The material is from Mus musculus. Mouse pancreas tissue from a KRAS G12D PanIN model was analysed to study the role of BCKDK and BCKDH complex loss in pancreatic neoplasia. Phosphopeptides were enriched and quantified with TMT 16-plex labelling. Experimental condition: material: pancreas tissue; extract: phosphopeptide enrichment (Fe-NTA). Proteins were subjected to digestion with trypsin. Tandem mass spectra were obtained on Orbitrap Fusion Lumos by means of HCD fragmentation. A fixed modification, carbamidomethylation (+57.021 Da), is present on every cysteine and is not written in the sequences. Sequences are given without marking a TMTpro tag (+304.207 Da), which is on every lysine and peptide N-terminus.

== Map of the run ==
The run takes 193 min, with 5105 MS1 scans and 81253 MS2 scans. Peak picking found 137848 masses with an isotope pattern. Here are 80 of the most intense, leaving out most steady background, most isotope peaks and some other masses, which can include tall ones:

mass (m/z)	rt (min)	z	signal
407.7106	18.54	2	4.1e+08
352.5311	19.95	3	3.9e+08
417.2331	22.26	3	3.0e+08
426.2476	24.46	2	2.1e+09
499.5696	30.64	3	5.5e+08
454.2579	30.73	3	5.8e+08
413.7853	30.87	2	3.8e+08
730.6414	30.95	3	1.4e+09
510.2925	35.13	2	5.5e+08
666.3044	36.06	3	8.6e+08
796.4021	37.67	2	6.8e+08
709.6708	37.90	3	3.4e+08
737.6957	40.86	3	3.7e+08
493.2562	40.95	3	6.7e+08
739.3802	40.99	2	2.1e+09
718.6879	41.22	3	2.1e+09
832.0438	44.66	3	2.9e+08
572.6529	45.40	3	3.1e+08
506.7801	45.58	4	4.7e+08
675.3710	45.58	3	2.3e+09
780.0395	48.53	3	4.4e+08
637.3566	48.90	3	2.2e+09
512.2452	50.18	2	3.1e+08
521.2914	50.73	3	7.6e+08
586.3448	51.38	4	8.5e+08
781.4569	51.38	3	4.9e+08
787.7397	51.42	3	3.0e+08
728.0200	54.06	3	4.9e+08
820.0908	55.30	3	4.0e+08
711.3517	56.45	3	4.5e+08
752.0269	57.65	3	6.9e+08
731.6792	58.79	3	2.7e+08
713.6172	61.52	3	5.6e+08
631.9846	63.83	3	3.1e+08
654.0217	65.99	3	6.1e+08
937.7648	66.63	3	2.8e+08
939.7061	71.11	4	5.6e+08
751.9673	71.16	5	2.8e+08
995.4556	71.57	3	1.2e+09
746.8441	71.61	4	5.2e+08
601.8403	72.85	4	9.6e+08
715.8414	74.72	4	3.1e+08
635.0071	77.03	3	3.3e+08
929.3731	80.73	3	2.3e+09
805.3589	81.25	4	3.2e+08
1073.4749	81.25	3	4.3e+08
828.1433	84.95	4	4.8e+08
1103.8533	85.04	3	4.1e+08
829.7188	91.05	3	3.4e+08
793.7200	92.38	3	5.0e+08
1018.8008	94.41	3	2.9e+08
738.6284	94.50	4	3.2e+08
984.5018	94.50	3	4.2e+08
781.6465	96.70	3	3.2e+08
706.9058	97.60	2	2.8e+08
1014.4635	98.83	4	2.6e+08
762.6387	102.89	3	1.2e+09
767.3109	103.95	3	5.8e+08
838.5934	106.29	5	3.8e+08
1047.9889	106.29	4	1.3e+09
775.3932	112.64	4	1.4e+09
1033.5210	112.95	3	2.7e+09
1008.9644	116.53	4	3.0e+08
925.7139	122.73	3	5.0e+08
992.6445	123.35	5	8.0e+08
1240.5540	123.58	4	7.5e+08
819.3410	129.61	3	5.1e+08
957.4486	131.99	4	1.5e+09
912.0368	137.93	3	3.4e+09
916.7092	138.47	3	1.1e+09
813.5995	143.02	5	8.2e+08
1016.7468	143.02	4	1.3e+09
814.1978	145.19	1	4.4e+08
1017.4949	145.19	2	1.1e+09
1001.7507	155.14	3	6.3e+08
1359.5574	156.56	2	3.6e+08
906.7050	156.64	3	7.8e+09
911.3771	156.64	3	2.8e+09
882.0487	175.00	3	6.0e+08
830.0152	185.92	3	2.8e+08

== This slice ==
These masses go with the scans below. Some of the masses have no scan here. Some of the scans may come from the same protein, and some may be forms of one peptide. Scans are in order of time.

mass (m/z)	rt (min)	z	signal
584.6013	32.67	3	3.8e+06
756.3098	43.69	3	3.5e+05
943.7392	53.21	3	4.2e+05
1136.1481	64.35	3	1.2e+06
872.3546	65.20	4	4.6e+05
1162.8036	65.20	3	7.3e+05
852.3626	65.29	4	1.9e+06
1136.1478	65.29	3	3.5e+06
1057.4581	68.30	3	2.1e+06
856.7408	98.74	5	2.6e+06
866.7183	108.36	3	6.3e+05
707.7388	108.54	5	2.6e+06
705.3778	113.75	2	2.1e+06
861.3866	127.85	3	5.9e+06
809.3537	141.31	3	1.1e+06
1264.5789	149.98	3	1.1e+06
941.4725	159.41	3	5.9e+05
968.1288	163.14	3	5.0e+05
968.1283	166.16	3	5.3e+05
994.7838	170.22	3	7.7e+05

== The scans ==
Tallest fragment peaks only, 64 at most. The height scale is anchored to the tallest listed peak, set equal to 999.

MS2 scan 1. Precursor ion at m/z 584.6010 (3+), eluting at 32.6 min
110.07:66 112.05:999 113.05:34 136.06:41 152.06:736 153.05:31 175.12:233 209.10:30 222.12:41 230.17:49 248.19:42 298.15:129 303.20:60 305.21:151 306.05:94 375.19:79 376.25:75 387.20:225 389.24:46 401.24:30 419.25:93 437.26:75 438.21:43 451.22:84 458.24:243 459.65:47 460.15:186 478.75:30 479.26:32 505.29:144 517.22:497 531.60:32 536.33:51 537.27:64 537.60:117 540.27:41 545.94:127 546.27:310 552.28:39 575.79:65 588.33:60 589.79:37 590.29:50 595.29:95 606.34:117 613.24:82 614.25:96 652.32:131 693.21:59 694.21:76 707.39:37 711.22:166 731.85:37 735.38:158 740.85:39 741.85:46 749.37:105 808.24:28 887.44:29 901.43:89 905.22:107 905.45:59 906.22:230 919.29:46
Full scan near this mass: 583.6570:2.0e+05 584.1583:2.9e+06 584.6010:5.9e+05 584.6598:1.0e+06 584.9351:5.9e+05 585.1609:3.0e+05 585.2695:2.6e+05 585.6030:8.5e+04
Fragment ions: 175.12 -> y1 | 387.20 -> y3 | 458.24 -> y4 | 595.29 -> y5 | 298.15 -> y5²⁺ | 652.32 -> y6 | 749.37 -> y7 | 375.19 -> y7²⁺ | 376.25 -> b1 | 505.29 -> b2 | 606.34 -> b3 | 735.38 -> b4 | 588.33 -> b3-H2O | 905.45 -> b6-H3PO4 | 707.39 -> a4 | 110.07 -> immonium H | 305.21 -> tag ion
Call: AETETS[+79.9663]PGHAPDR
Confidence: 0.80
Close rivals: AETET[+79.9663]SPGHAPDR, 0.15
Same sequence; the site is what is uncertain.
From: Transmembrane protein 51 (Tmem51, Q99LG1)

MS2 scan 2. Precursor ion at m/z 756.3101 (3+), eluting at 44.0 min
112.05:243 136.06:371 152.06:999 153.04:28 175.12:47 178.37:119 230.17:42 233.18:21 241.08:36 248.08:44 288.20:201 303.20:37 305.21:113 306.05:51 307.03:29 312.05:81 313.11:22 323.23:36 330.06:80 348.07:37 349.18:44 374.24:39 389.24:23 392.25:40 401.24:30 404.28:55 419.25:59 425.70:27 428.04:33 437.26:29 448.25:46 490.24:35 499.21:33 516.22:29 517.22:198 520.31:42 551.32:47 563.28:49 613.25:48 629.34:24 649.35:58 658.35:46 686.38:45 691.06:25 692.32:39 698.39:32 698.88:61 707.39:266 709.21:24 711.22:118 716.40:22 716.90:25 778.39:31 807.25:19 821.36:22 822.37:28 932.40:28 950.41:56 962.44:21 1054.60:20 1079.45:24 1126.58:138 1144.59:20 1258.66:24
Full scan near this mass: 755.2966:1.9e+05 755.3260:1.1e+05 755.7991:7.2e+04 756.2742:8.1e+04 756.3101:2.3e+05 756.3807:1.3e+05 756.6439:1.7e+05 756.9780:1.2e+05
Fragment ions: 175.12 -> y1 | 349.18 -> y3 | 448.25 -> y4 | 563.28 -> y5 | 692.32 -> y6 | 821.36 -> y7 | 950.41 -> y8 | 1079.45 -> y9 | 392.25 -> b1 | 520.31 -> b2 | 649.35 -> b3 | 778.39 -> b4 | 932.40 -> y8-H2O | 962.44 -> b6-H3PO4 | 305.21 -> tag ion
Call: SQEEDS[+79.9663]QEEEEDVSSR
Confidence: 0.90
Close rivals: nothing close
From: Transmembrane protein 51 (Tmem51, Q99LG1)

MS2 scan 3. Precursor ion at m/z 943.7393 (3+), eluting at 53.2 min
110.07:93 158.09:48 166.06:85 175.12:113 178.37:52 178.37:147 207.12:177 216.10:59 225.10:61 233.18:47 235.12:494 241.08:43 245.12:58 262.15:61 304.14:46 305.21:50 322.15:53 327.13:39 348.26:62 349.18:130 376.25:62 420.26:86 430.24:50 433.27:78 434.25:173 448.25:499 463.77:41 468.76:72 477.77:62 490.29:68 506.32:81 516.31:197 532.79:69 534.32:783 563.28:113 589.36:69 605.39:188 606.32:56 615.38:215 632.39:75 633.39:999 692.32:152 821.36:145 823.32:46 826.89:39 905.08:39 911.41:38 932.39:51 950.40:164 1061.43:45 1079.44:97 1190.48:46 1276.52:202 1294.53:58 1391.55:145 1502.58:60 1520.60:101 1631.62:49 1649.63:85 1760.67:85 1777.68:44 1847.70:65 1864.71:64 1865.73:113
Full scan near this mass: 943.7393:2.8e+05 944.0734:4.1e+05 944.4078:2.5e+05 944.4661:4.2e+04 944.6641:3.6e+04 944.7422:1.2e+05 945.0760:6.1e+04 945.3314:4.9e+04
Against scan 2, the neutral mass is about 562.29 Da heavier. Recurring here: that scan's y1, y3, y4, y5, y6, y7, y8 and y9.
Fragment ions: 175.12 -> y1 | 262.15 -> y2 | 349.18 -> y3 | 448.25 -> y4 | 563.28 -> y5 | 692.32 -> y6 | 821.36 -> y7 | 950.40 -> y8 | 1079.44 -> y9 | 376.25 -> b1 | 433.27 -> b2 | 534.32 -> b3 | 633.39 -> b4 | 434.25 -> b6²⁺ | 477.77 -> b7²⁺ | 606.32 -> b9²⁺ | 158.09 -> y1-NH3 | 245.12 -> y2-NH3 | 430.24 -> y4-H2O | 932.39 -> y8-H2O | 1061.43 -> y9-H2O | 1190.48 -> y10-NH3 | 1276.52 -> y11-H3PO4 | 1391.55 -> y12-H3PO4 | 1520.60 -> y13-H3PO4 | 1649.63 -> y14-H3PO4 | 1777.68 -> y15-H3PO4 | 1864.71 -> y16-H3PO4 | 516.31 -> b3-H2O | 615.38 -> b4-H2O | 468.76 -> b7-H2O²⁺ | 532.79 -> b8-H2O²⁺ | 826.89 -> b13-H3PO4²⁺ | 348.26 -> a1 | 506.32 -> a3 | 605.39 -> a4 | 207.12 -> internal PH-CO | 216.10 -> internal SQ | 225.10 -> internal HS | 235.12 -> internal PH | 304.14 -> internal PHS-H2O | 322.15 -> internal PHS | 110.07 -> immonium H | 305.21 -> tag ion | 1865.73 -> y16-H3PO4 iso1
Call: AGTVPHSQEEDS[+79.9663]QEEEEDVSSR
Confidence: 0.95
Close rivals: nothing close
From: Transmembrane protein 51 (Tmem51, Q99LG1)

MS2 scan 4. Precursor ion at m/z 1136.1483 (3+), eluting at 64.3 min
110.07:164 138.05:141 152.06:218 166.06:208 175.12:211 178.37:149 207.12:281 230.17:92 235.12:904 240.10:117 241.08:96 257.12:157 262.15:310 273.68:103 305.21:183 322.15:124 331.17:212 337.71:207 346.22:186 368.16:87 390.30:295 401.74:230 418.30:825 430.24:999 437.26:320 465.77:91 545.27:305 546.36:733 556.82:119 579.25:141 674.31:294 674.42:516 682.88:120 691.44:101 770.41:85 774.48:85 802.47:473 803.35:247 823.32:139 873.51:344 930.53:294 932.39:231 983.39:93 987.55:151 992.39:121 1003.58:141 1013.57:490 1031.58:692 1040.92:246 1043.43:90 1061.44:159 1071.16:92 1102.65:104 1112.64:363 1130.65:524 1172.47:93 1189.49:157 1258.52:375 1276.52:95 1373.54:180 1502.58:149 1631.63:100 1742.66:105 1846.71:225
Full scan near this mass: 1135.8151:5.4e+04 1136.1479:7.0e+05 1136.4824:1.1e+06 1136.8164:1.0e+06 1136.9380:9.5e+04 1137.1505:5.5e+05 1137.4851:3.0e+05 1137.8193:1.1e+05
Fragment ions: 175.12 -> y1 | 262.15 -> y2 | 418.30 -> b1 | 546.36 -> b2 | 674.42 -> b3 | 802.47 -> b4 | 873.51 -> b5 | 930.53 -> b6 | 1031.58 -> b7 | 1130.65 -> b8 | 682.88 -> b10²⁺ | 331.17 -> y3-H3PO4 | 430.24 -> y4-H3PO4 | 545.27 -> y5-H3PO4 | 674.31 -> y6-H3PO4 | 803.35 -> y7-H3PO4 | 932.39 -> y8-H3PO4 | 1061.44 -> y9-H3PO4 | 1189.49 -> y10-H3PO4 | 1276.52 -> y11-H3PO4 | 1013.57 -> b7-H2O | 1112.64 -> b8-H2O | 390.30 -> a1 | 774.48 -> a4 | 1003.58 -> a7 | 1102.65 -> a8 | 207.12 -> internal PH-CO | 235.12 -> internal PH | 257.12 -> internal QQ | 110.07 -> immonium H | 305.21 -> tag ion
Call: IQQQAGTVPHS[+79.9663]QEEDSQEEEEDVS[+79.9663]SR
Confidence: 0.80
Close rivals: IQQQAGTVPHSQEEDS[+79.9663]QEEEEDVS[+79.9663]SR, 0.10
Same sequence; the site is what is uncertain.
From: Transmembrane protein 51 (Tmem51, Q99LG1)

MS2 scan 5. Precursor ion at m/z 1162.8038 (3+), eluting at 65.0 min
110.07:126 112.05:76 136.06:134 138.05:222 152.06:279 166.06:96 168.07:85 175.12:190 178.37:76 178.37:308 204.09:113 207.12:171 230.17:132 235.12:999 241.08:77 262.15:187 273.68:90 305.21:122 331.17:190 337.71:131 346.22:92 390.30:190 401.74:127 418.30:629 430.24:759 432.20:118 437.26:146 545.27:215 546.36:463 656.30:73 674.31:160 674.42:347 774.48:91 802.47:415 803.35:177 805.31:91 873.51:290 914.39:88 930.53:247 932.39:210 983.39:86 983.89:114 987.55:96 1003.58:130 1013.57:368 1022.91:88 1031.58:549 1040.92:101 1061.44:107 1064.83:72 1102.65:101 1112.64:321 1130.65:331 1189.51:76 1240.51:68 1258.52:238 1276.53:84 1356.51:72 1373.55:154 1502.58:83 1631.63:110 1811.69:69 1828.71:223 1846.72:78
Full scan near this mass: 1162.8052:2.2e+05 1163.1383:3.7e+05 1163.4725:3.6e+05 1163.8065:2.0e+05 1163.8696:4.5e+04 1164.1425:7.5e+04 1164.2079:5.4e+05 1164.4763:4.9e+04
Fragment ions: 175.12 -> y1 | 262.15 -> y2 | 418.30 -> b1 | 546.36 -> b2 | 674.42 -> b3 | 802.47 -> b4 | 873.51 -> b5 | 930.53 -> b6 | 1031.58 -> b7 | 1130.65 -> b8 | 331.17 -> y3-H3PO4 | 430.24 -> y4-H3PO4 | 545.27 -> y5-H3PO4 | 674.31 -> y6-H3PO4 | 803.35 -> y7-H3PO4 | 932.39 -> y8-H3PO4 | 1061.44 -> y9-H3PO4 | 1189.51 -> y10-H3PO4 | 1356.51 -> y11-H3PO4 | 1013.57 -> b7-H2O | 1112.64 -> b8-H2O | 390.30 -> a1 | 774.48 -> a4 | 1003.58 -> a7 | 1102.65 -> a8 | 207.12 -> internal PH-CO | 235.12 -> internal PH | 110.07 -> immonium H | 305.21 -> tag ion
Call: IQQQAGTVPHS[+79.9663]QEEDS[+79.9663]QEEEEDVS[+79.9663]SR
Confidence: 0.95
Close rivals: nothing close
From: Transmembrane protein 51 (Tmem51, Q99LG1)

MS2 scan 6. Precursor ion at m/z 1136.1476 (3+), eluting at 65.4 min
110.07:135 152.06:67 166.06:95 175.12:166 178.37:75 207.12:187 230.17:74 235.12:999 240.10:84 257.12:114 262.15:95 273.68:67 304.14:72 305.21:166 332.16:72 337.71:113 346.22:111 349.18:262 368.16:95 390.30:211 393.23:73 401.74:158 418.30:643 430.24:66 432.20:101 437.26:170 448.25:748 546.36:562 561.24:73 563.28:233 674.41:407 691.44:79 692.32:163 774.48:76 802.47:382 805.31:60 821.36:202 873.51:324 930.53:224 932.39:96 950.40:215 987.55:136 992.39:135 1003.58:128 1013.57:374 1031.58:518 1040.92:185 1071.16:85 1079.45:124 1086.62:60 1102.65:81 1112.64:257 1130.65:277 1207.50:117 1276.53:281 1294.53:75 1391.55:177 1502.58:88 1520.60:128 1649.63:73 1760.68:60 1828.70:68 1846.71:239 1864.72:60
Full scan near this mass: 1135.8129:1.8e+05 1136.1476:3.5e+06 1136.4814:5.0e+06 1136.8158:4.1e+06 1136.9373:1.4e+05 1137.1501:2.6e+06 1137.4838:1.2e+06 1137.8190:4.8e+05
Against scan 5, the neutral mass is about 79.97 Da lighter. The peaks in common include that scan's b3, b4, b5, b6, b7, b8, y1 and y2.
Fragment ions: 175.12 -> y1 | 262.15 -> y2 | 349.18 -> y3 | 448.25 -> y4 | 563.28 -> y5 | 692.32 -> y6 | 821.36 -> y7 | 950.40 -> y8 | 1079.45 -> y9 | 1207.50 -> y10 | 418.30 -> b1 | 546.36 -> b2 | 674.41 -> b3 | 802.47 -> b4 | 873.51 -> b5 | 930.53 -> b6 | 1031.58 -> b7 | 1130.65 -> b8 | 332.16 -> y3-NH3 | 430.24 -> y4-H2O | 932.39 -> y8-H2O | 1276.53 -> y11-H3PO4 | 1391.55 -> y12-H3PO4 | 1520.60 -> y13-H3PO4 | 1649.63 -> y14-H3PO4 | 1013.57 -> b7-H2O | 1112.64 -> b8-H2O | 390.30 -> a1 | 774.48 -> a4 | 1003.58 -> a7 | 1102.65 -> a8 | 207.12 -> internal PH-CO | 235.12 -> internal PH | 257.12 -> internal QQ | 110.07 -> immonium H | 305.21 -> tag ion
Call: IQQQAGTVPHS[+79.9663]QEEDS[+79.9663]QEEEEDVSSR
Confidence: 0.99
Close rivals: nothing close
From: Transmembrane protein 51 (Tmem51, Q99LG1)

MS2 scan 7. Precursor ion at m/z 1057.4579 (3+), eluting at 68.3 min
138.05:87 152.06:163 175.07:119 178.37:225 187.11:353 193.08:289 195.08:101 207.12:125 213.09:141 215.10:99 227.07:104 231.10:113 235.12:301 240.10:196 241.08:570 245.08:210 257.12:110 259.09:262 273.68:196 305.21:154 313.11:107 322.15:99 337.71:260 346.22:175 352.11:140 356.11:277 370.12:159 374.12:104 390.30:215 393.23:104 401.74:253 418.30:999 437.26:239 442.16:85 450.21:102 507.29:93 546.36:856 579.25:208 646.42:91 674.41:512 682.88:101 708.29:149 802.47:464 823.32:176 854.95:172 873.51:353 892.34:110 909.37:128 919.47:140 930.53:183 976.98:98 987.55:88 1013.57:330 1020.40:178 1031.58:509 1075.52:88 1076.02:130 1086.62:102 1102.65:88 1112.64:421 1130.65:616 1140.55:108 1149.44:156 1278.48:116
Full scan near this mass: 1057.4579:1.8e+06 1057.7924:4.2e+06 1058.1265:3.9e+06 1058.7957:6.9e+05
Relative to scan 6, this peptide measures about 236.07 Da lighter. The peaks in common include that scan's b1, b2, b3, b4, b5, b6, b7 and b8.
Fragment ions: 193.08 -> y2 | 418.30 -> b1 | 546.36 -> b2 | 674.41 -> b3 | 802.47 -> b4 | 873.51 -> b5 | 930.53 -> b6 | 1031.58 -> b7 | 1130.65 -> b8 | 682.88 -> b10²⁺ | 854.95 -> b13²⁺ | 919.47 -> b14²⁺ | 976.98 -> b15²⁺ | 175.07 -> y2-H2O | 1013.57 -> b7-H2O | 1112.64 -> b8-H2O | 1075.52 -> b17-H3PO4²⁺ | 390.30 -> a1 | 646.42 -> a3 | 1102.65 -> a8 | 187.11 -> internal VS | 207.12 -> internal PH-CO | 215.10 -> internal DV | 227.07 -> internal ED-H2O | 231.10 -> internal EE-CO | 235.12 -> internal PH | 241.08 -> internal EE-H2O | 245.08 -> internal ED | 257.12 -> internal QQ | 259.09 -> internal EE | 322.15 -> internal PHS | 356.11 -> internal EED-H2O | 374.12 -> internal EED | 450.21 -> internal PHSQ | 579.25 -> internal PHSQE | 708.29 -> internal PHSQEE | 305.21 -> tag ion | 1076.02 -> b17-H3PO4²⁺ iso1
Call: IQQQAGTVPHSQEEDS[+79.9663]QEEEEDVSS
Confidence: 0.98
Close rivals: nothing close
From: Transmembrane protein 51 (Tmem51, Q99LG1)

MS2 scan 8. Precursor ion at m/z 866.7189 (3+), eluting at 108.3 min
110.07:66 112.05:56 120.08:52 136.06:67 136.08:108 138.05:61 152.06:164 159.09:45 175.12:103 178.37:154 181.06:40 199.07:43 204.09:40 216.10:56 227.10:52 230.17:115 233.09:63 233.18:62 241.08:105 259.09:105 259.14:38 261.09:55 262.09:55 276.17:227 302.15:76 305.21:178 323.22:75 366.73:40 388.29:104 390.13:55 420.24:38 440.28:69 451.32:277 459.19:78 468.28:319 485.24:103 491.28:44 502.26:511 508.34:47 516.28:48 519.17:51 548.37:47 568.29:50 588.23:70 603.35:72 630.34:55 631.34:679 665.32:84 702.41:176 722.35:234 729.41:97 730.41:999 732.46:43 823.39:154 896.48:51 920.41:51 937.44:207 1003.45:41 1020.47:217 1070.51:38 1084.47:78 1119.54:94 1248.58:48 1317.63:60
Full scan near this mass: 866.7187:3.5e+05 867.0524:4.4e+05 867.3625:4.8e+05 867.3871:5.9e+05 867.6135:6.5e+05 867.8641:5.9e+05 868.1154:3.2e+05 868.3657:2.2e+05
Fragment ions: 175.12 -> y1 | 276.17 -> y2 | 502.26 -> y4 | 665.32 -> y5 | 722.35 -> y6 | 823.39 -> y7 | 937.44 -> y8 | 1084.47 -> y9 | 468.28 -> b1 | 631.34 -> b2 | 730.41 -> b3 | 259.14 -> y2-NH3 | 485.24 -> y4-NH3 | 920.41 -> y8-NH3 | 1020.47 -> y9-CH4SO | 1119.54 -> y10-CH4SO | 1248.58 -> y11-CH4SO | 896.48 -> b5-H3PO4 | 1317.63 -> b8-H3PO4 | 440.28 -> a1 | 603.35 -> a2 | 702.41 -> a3 | 216.10 -> internal NT | 227.10 -> internal PE | 241.08 -> internal EE-H2O | 259.09 -> internal EE | 262.09 -> internal M[+15.9949]N | 136.08 -> immonium Y | 305.21 -> tag ion
Call: YYVPS[+79.9663]YEEVM[+15.9949]NTGYPETR
Confidence: 0.98
Close rivals: nothing close
From: Transmembrane protein 51 (Tmem51, Q99LG1)

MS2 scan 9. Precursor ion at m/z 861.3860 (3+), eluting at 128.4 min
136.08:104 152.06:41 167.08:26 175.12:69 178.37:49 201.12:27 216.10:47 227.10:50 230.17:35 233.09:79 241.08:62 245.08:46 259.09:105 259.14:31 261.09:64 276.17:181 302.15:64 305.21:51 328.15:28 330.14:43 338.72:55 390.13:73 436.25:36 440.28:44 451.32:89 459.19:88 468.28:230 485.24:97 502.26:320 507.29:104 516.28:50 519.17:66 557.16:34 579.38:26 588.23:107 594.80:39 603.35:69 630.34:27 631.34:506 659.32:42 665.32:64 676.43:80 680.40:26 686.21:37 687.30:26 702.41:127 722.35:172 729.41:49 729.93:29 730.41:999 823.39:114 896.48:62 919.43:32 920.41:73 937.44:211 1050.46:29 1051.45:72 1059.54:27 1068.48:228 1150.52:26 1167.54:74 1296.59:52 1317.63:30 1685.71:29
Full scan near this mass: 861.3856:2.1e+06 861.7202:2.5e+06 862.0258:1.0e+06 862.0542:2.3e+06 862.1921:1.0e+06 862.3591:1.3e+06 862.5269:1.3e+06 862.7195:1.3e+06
Against scan 8, this peptide measures about 16.00 Da lighter. The peaks in common include that scan's b3, y1, y2, y4, y5, y6, y7 and y8. Shifted by that mass: scan 8's y9 to 1068.48.
Fragment ions: 175.12 -> y1 | 276.17 -> y2 | 502.26 -> y4 | 665.32 -> y5 | 722.35 -> y6 | 823.39 -> y7 | 937.44 -> y8 | 1068.48 -> y9 | 1167.54 -> y10 | 1296.59 -> y11 | 468.28 -> b1 | 631.34 -> b2 | 730.41 -> b3 | 259.14 -> y2-NH3 | 485.24 -> y4-NH3 | 919.43 -> y8-H2O | 920.41 -> y8-NH3 | 1050.46 -> y9-H2O | 1051.45 -> y9-NH3 | 1150.52 -> y10-NH3 | 896.48 -> b5-H3PO4 | 1059.54 -> b6-H3PO4 | 1317.63 -> b8-H3PO4 | 440.28 -> a1 | 603.35 -> a2 | 702.41 -> a3 | 216.10 -> internal NT | 227.10 -> internal PE | 241.08 -> internal EE-H2O | 259.09 -> internal EE | 328.15 -> internal PET | 557.16 -> internal PS[+79.9663]YE | 686.21 -> internal PS[+79.9663]YEE | 136.08 -> immonium Y | 305.21 -> tag ion
Call: YYVPS[+79.9663]YEEVMNTGYPETR
Confidence: 0.99
Close rivals: nothing close
From: Transmembrane protein 51 (Tmem51, Q99LG1)

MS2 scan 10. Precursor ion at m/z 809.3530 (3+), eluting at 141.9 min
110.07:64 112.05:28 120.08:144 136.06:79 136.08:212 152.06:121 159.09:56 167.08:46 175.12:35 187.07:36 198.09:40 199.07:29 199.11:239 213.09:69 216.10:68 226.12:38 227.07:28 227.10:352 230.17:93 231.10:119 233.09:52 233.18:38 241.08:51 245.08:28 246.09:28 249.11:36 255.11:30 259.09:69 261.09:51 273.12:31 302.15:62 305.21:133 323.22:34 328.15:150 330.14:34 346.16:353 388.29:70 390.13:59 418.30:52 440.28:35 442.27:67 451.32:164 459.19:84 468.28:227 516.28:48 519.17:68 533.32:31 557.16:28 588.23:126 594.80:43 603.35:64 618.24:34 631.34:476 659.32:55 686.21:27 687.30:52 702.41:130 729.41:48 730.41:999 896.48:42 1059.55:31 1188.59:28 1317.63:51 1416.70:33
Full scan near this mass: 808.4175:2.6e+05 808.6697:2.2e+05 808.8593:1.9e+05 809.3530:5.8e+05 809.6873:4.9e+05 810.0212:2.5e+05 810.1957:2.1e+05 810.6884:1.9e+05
Relative to scan 9, the neutral mass is about 156.10 Da lighter. The peaks in common include that scan's b1, b2 and b3. Moved by the same mass: scan 9's y4 to 346.16 (y3 here).
Fragment ions: 249.11 -> y2 | 346.16 -> y3 | 468.28 -> b1 | 631.34 -> b2 | 730.41 -> b3 | 231.10 -> y2-H2O | 328.15 -> y3-H2O | 896.48 -> b5-H3PO4 | 1059.55 -> b6-H3PO4 | 1188.59 -> b7-H3PO4 | 1317.63 -> b8-H3PO4 | 1416.70 -> b9-H3PO4 | 440.28 -> a1 | 603.35 -> a2 | 702.41 -> a3 | 198.09 -> internal NT-H2O | 199.11 -> internal PE-CO | 216.10 -> internal NT | 227.10 -> internal PE | 241.08 -> internal EE-H2O | 246.09 -> internal MN | 255.11 -> internal NTG-H2O | 259.09 -> internal EE | 273.12 -> internal NTG | 557.16 -> internal PS[+79.9663]YE | 686.21 -> internal PS[+79.9663]YEE | 136.08 -> immonium Y | 305.21 -> tag ion
Call: YYVPS[+79.9663]YEEVMNTGYPET
Confidence: 0.99
Close rivals: nothing close
From: Transmembrane protein 51 (Tmem51, Q99LG1)

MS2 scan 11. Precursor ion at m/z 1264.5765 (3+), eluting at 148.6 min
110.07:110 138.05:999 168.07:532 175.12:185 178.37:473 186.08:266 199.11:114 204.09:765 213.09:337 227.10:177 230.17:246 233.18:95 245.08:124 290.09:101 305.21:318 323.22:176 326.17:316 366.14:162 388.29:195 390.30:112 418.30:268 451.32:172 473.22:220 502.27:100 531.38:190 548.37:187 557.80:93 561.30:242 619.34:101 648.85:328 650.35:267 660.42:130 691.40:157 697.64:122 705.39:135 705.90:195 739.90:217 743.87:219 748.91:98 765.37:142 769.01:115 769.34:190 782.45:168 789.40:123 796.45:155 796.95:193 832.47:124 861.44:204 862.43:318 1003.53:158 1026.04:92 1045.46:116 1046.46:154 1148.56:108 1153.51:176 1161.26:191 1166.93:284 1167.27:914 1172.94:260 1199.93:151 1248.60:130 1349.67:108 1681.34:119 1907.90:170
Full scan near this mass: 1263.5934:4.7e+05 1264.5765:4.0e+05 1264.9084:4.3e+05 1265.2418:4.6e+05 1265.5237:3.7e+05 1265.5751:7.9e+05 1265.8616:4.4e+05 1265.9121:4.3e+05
Fragment ions: 175.12 -> y1 | 561.30 -> y5 | 862.43 -> y8 | 1248.60 -> y12 | 619.34 -> b3 | 861.44 -> b5 | 557.80 -> b7²⁺ | 648.85 -> b9-H3PO4²⁺ | 705.39 -> b10-H3PO4²⁺ | 748.91 -> b11-H3PO4²⁺ | 305.21 -> tag ion | 705.90 -> b10-H3PO4²⁺ iso1
Call: GQEQNPRLS[+79.9663]ISLPS[+79.9663]YES[+79.9663]LTGLDEATPTSTR
Confidence: 0.50
Close rivals: GQEQNPRLS[+79.9663]ISLPSY[+79.9663]ES[+79.9663]LTGLDEATPTSTR, 0.20; GQEQNPRLS[+79.9663]ISLPS[+79.9663]Y[+79.9663]ESLTGLDEATPTSTR, 0.15; other, 0.15
Same sequence; the site is what is uncertain.
From: Transmembrane protein 51 (Tmem51, Q99LG1)

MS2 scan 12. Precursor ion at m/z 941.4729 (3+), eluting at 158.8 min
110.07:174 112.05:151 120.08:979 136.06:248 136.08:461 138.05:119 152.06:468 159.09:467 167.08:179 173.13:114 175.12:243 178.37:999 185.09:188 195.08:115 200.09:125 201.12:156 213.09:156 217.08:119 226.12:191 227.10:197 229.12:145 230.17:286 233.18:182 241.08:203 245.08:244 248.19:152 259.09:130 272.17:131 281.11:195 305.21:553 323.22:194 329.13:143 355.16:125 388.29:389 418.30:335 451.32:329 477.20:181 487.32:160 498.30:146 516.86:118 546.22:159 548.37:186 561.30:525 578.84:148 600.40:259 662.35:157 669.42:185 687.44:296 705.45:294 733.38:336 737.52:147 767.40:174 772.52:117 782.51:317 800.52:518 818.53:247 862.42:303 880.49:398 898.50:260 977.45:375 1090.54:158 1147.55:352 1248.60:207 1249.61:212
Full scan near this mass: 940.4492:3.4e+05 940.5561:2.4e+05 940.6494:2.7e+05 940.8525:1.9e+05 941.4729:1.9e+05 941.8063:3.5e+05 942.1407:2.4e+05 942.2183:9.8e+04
Fragment ions: 175.12 -> y1 | 561.30 -> y5 | 662.35 -> y6 | 733.38 -> y7 | 862.42 -> y8 | 977.45 -> y9 | 1090.54 -> y10 | 1147.55 -> y11 | 1248.60 -> y12 | 418.30 -> b1 | 898.50 -> b5 | 487.32 -> b2-H3PO4 | 600.40 -> b3-H3PO4 | 687.44 -> b4-H3PO4 | 767.40 -> b4-H2O | 800.52 -> b5-H3PO4 | 880.49 -> b5-H2O | 477.20 -> internal PSYE | 136.08 -> immonium Y | 305.21 -> tag ion | 1249.61 -> y12 iso1
Call: LS[+79.9663]ISLPSYESLTGLDEATPTSTR
Confidence: 0.98
Close rivals: nothing close
From: Transmembrane protein 51 (Tmem51, Q99LG1)

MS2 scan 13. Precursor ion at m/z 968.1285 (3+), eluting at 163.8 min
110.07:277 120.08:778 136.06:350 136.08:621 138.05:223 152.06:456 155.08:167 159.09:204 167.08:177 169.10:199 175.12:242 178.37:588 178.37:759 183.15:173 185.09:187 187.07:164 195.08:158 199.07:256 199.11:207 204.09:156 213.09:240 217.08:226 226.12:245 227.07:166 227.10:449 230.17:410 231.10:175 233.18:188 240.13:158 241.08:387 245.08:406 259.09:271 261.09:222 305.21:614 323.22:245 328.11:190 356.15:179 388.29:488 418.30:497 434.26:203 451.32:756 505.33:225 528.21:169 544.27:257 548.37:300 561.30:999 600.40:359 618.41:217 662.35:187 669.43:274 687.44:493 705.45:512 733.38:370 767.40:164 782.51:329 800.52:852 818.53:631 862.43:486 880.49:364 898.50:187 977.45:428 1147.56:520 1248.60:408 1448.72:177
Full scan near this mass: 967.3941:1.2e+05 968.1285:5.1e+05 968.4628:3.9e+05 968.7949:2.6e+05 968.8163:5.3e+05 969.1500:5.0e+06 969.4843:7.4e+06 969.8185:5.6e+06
Against scan 12, this peptide measures about 79.97 Da heavier. Recurring here: that scan's y1, y5, y6, y7, y8, y9, y11 and y12.
Fragment ions: 175.12 -> y1 | 561.30 -> y5 | 662.35 -> y6 | 733.38 -> y7 | 862.43 -> y8 | 977.45 -> y9 | 1147.56 -> y11 | 1248.60 -> y12 | 1448.72 -> y14 | 418.30 -> b1 | 505.33 -> b2 | 618.41 -> b3 | 705.45 -> b4 | 818.53 -> b5 | 544.27 -> y5-NH3 | 600.40 -> b3-H2O | 687.44 -> b4-H2O | 800.52 -> b5-H2O | 136.08 -> immonium Y | 305.21 -> tag ion
Call: LSISLPS[+79.9663]Y[+79.9663]ESLTGLDEATPTSTR
Confidence: 0.65
Close rivals: LSISLPS[+79.9663]YES[+79.9663]LTGLDEATPTSTR, 0.20; LSIS[+79.9663]LPS[+79.9663]YESLTGLDEATPTSTR, 0.05
Same sequence; the site is what is uncertain.
From: Transmembrane protein 51 (Tmem51, Q99LG1)

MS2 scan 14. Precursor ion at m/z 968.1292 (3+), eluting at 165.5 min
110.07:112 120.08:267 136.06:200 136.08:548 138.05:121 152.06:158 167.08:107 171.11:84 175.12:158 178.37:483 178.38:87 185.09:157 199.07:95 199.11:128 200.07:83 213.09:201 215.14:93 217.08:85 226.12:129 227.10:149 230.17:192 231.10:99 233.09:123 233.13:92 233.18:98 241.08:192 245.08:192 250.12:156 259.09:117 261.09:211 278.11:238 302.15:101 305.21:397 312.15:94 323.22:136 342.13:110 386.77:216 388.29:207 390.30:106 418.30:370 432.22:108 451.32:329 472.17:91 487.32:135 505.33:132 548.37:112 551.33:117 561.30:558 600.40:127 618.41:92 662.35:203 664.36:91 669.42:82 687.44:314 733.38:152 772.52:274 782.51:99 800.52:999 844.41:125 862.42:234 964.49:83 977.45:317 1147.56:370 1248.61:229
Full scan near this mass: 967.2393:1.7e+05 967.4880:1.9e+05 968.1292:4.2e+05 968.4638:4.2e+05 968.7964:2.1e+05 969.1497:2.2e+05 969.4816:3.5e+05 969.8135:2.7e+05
Fragment ions: 175.12 -> y1 | 561.30 -> y5 | 662.35 -> y6 | 733.38 -> y7 | 862.42 -> y8 | 977.45 -> y9 | 1147.56 -> y11 | 1248.61 -> y12 | 418.30 -> b1 | 505.33 -> b2 | 618.41 -> b3 | 844.41 -> y8-H2O | 487.32 -> b2-H2O | 600.40 -> b3-H2O | 687.44 -> b4-H3PO4 | 800.52 -> b5-H3PO4 | 390.30 -> a1 | 167.08 -> internal PS-H2O | 171.11 -> internal GL | 185.09 -> internal PS | 199.11 -> internal TP | 215.14 -> internal LT | 217.08 -> internal DE-CO | 245.08 -> internal DE | 136.08 -> immonium Y | 305.21 -> tag ion
Call: LSIS[+79.9663]LPSYES[+79.9663]LTGLDEATPTSTR
Confidence: 0.35
Close rivals: LSIS[+79.9663]LPS[+79.9663]YESLTGLDEATPTSTR, 0.35; LSIS[+79.9663]LPSY[+79.9663]ESLTGLDEATPTSTR, 0.25
Same sequence; the site is what is uncertain.
From: Transmembrane protein 51 (Tmem51, Q99LG1)

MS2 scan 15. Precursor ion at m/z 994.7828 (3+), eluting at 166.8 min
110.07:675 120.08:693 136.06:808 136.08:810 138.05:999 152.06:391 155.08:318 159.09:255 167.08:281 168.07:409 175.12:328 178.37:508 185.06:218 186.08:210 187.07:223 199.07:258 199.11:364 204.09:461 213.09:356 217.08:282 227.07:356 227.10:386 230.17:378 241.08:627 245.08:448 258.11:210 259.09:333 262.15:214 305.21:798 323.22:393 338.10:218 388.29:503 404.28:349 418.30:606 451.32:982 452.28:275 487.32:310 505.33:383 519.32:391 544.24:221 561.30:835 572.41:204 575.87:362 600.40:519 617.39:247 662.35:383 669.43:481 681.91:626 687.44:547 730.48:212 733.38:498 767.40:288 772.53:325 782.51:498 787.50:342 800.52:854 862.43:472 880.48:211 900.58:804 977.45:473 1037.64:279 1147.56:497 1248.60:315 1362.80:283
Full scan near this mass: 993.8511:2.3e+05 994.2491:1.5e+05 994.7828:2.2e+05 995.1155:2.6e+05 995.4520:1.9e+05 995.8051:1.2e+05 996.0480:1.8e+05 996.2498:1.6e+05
Fragment ions: 175.12 -> y1 | 561.30 -> y5 | 662.35 -> y6 | 733.38 -> y7 | 862.43 -> y8 | 977.45 -> y9 | 1147.56 -> y11 | 1248.60 -> y12 | 418.30 -> b1 | 487.32 -> b2-H3PO4 | 600.40 -> b3-H3PO4 | 687.44 -> b4-H3PO4 | 767.40 -> b4-H2O | 800.52 -> b5-H3PO4 | 880.48 -> b5-H2O | 136.08 -> immonium Y | 305.21 -> tag ion
Call: LS[+79.9663]ISLPS[+79.9663]YES[+79.9663]LTGLDEATPTSTR
Confidence: 0.45
Close rivals: LS[+79.9663]ISLPSY[+79.9663]ES[+79.9663]LTGLDEATPTSTR, 0.15; LS[+79.9663]ISLPS[+79.9663]Y[+79.9663]ESLTGLDEATPTSTR, 0.15; LSIS[+79.9663]LPS[+79.9663]YES[+79.9663]LTGLDEATPTSTR, 0.10; other, 0.15
Same sequence; the site is what is uncertain.
From: Transmembrane protein 51 (Tmem51, Q99LG1)

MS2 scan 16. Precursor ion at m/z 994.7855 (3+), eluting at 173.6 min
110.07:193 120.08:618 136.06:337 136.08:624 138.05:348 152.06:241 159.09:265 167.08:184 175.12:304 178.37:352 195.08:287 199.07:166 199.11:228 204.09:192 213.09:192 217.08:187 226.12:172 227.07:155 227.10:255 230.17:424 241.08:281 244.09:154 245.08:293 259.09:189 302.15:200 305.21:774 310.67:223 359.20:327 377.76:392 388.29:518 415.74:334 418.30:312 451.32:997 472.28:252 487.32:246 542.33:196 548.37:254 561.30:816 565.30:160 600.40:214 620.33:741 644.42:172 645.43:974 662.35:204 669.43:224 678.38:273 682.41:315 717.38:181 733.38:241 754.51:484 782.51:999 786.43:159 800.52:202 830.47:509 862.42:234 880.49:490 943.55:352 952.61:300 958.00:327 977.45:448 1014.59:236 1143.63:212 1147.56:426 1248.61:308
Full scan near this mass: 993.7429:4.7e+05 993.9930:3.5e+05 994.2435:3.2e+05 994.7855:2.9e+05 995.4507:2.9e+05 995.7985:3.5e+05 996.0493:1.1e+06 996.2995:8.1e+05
Fragment ions: 175.12 -> y1 | 561.30 -> y5 | 662.35 -> y6 | 733.38 -> y7 | 862.42 -> y8 | 977.45 -> y9 | 1147.56 -> y11 | 1248.61 -> y12 | 418.30 -> b1 | 487.32 -> b2-H3PO4 | 600.40 -> b3-H3PO4 | 880.49 -> b5-H3PO4 | 136.08 -> immonium Y | 305.21 -> tag ion
Call: LS[+79.9663]IS[+79.9663]LPSYES[+79.9663]LTGLDEATPTSTR
Confidence: 0.25
Close rivals: LS[+79.9663]ISLPS[+79.9663]YES[+79.9663]LTGLDEATPTSTR, 0.20; LS[+79.9663]IS[+79.9663]LPS[+79.9663]YESLTGLDEATPTSTR, 0.20; LS[+79.9663]IS[+79.9663]LPSY[+79.9663]ESLTGLDEATPTSTR, 0.15; other, 0.20
Same sequence; the site is what is uncertain.
From: Transmembrane protein 51 (Tmem51, Q99LG1), if the peptide is right

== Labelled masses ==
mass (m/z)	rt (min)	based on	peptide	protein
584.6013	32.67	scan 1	AETETS[+79.9663]PGHAPDR (site uncertain)	Tmem51
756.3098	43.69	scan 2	SQEEDS[+79.9663]QEEEEDVSSR	Tmem51
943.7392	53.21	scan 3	AGTVPHSQEEDS[+79.9663]QEEEEDVSSR	Tmem51
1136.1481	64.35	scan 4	IQQQAGTVPHS[+79.9663]QEEDSQEEEEDVS[+79.9663]SR (site uncertain)	Tmem51
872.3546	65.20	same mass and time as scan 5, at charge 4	IQQQAGTVPHS[+79.9663]QEEDS[+79.9663]QEEEEDVS[+79.9663]SR	Tmem51
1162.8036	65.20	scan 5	IQQQAGTVPHS[+79.9663]QEEDS[+79.9663]QEEEEDVS[+79.9663]SR	Tmem51
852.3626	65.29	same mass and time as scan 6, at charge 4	IQQQAGTVPHS[+79.9663]QEEDS[+79.9663]QEEEEDVSSR	Tmem51
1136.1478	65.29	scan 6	IQQQAGTVPHS[+79.9663]QEEDS[+79.9663]QEEEEDVSSR	Tmem51
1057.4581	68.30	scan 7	IQQQAGTVPHSQEEDS[+79.9663]QEEEEDVSS	Tmem51
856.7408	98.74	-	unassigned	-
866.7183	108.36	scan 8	YYVPS[+79.9663]YEEVM[+15.9949]NTGYPETR	Tmem51
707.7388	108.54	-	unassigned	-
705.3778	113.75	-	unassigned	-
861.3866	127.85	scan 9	YYVPS[+79.9663]YEEVMNTGYPETR	Tmem51
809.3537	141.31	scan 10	YYVPS[+79.9663]YEEVMNTGYPET	Tmem51
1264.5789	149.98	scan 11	GQEQNPRLS[+79.9663]ISLPS[+79.9663]YES[+79.9663]LTGLDEATPTSTR (site uncertain)	Tmem51
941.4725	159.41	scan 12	LS[+79.9663]ISLPSYESLTGLDEATPTSTR	Tmem51
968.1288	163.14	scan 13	LSISLPS[+79.9663]Y[+79.9663]ESLTGLDEATPTSTR (site uncertain)	Tmem51
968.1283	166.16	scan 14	LSIS[+79.9663]LPSYES[+79.9663]LTGLDEATPTSTR (site uncertain)	Tmem51
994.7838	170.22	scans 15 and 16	LS[+79.9663]ISLPS[+79.9663]YES[+79.9663]LTGLDEATPTSTR (site uncertain)	Tmem51

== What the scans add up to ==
- Scans 1, 2, 3, 4, 5, 6, 7, 8, 9, 10, 11, 12, 13, 14 and 15: 9 peptides of Transmembrane protein 51 (Tmem51, Q99LG1). These scans cover residues 99-185 of its 249 residues. Scan 16 may belong here too.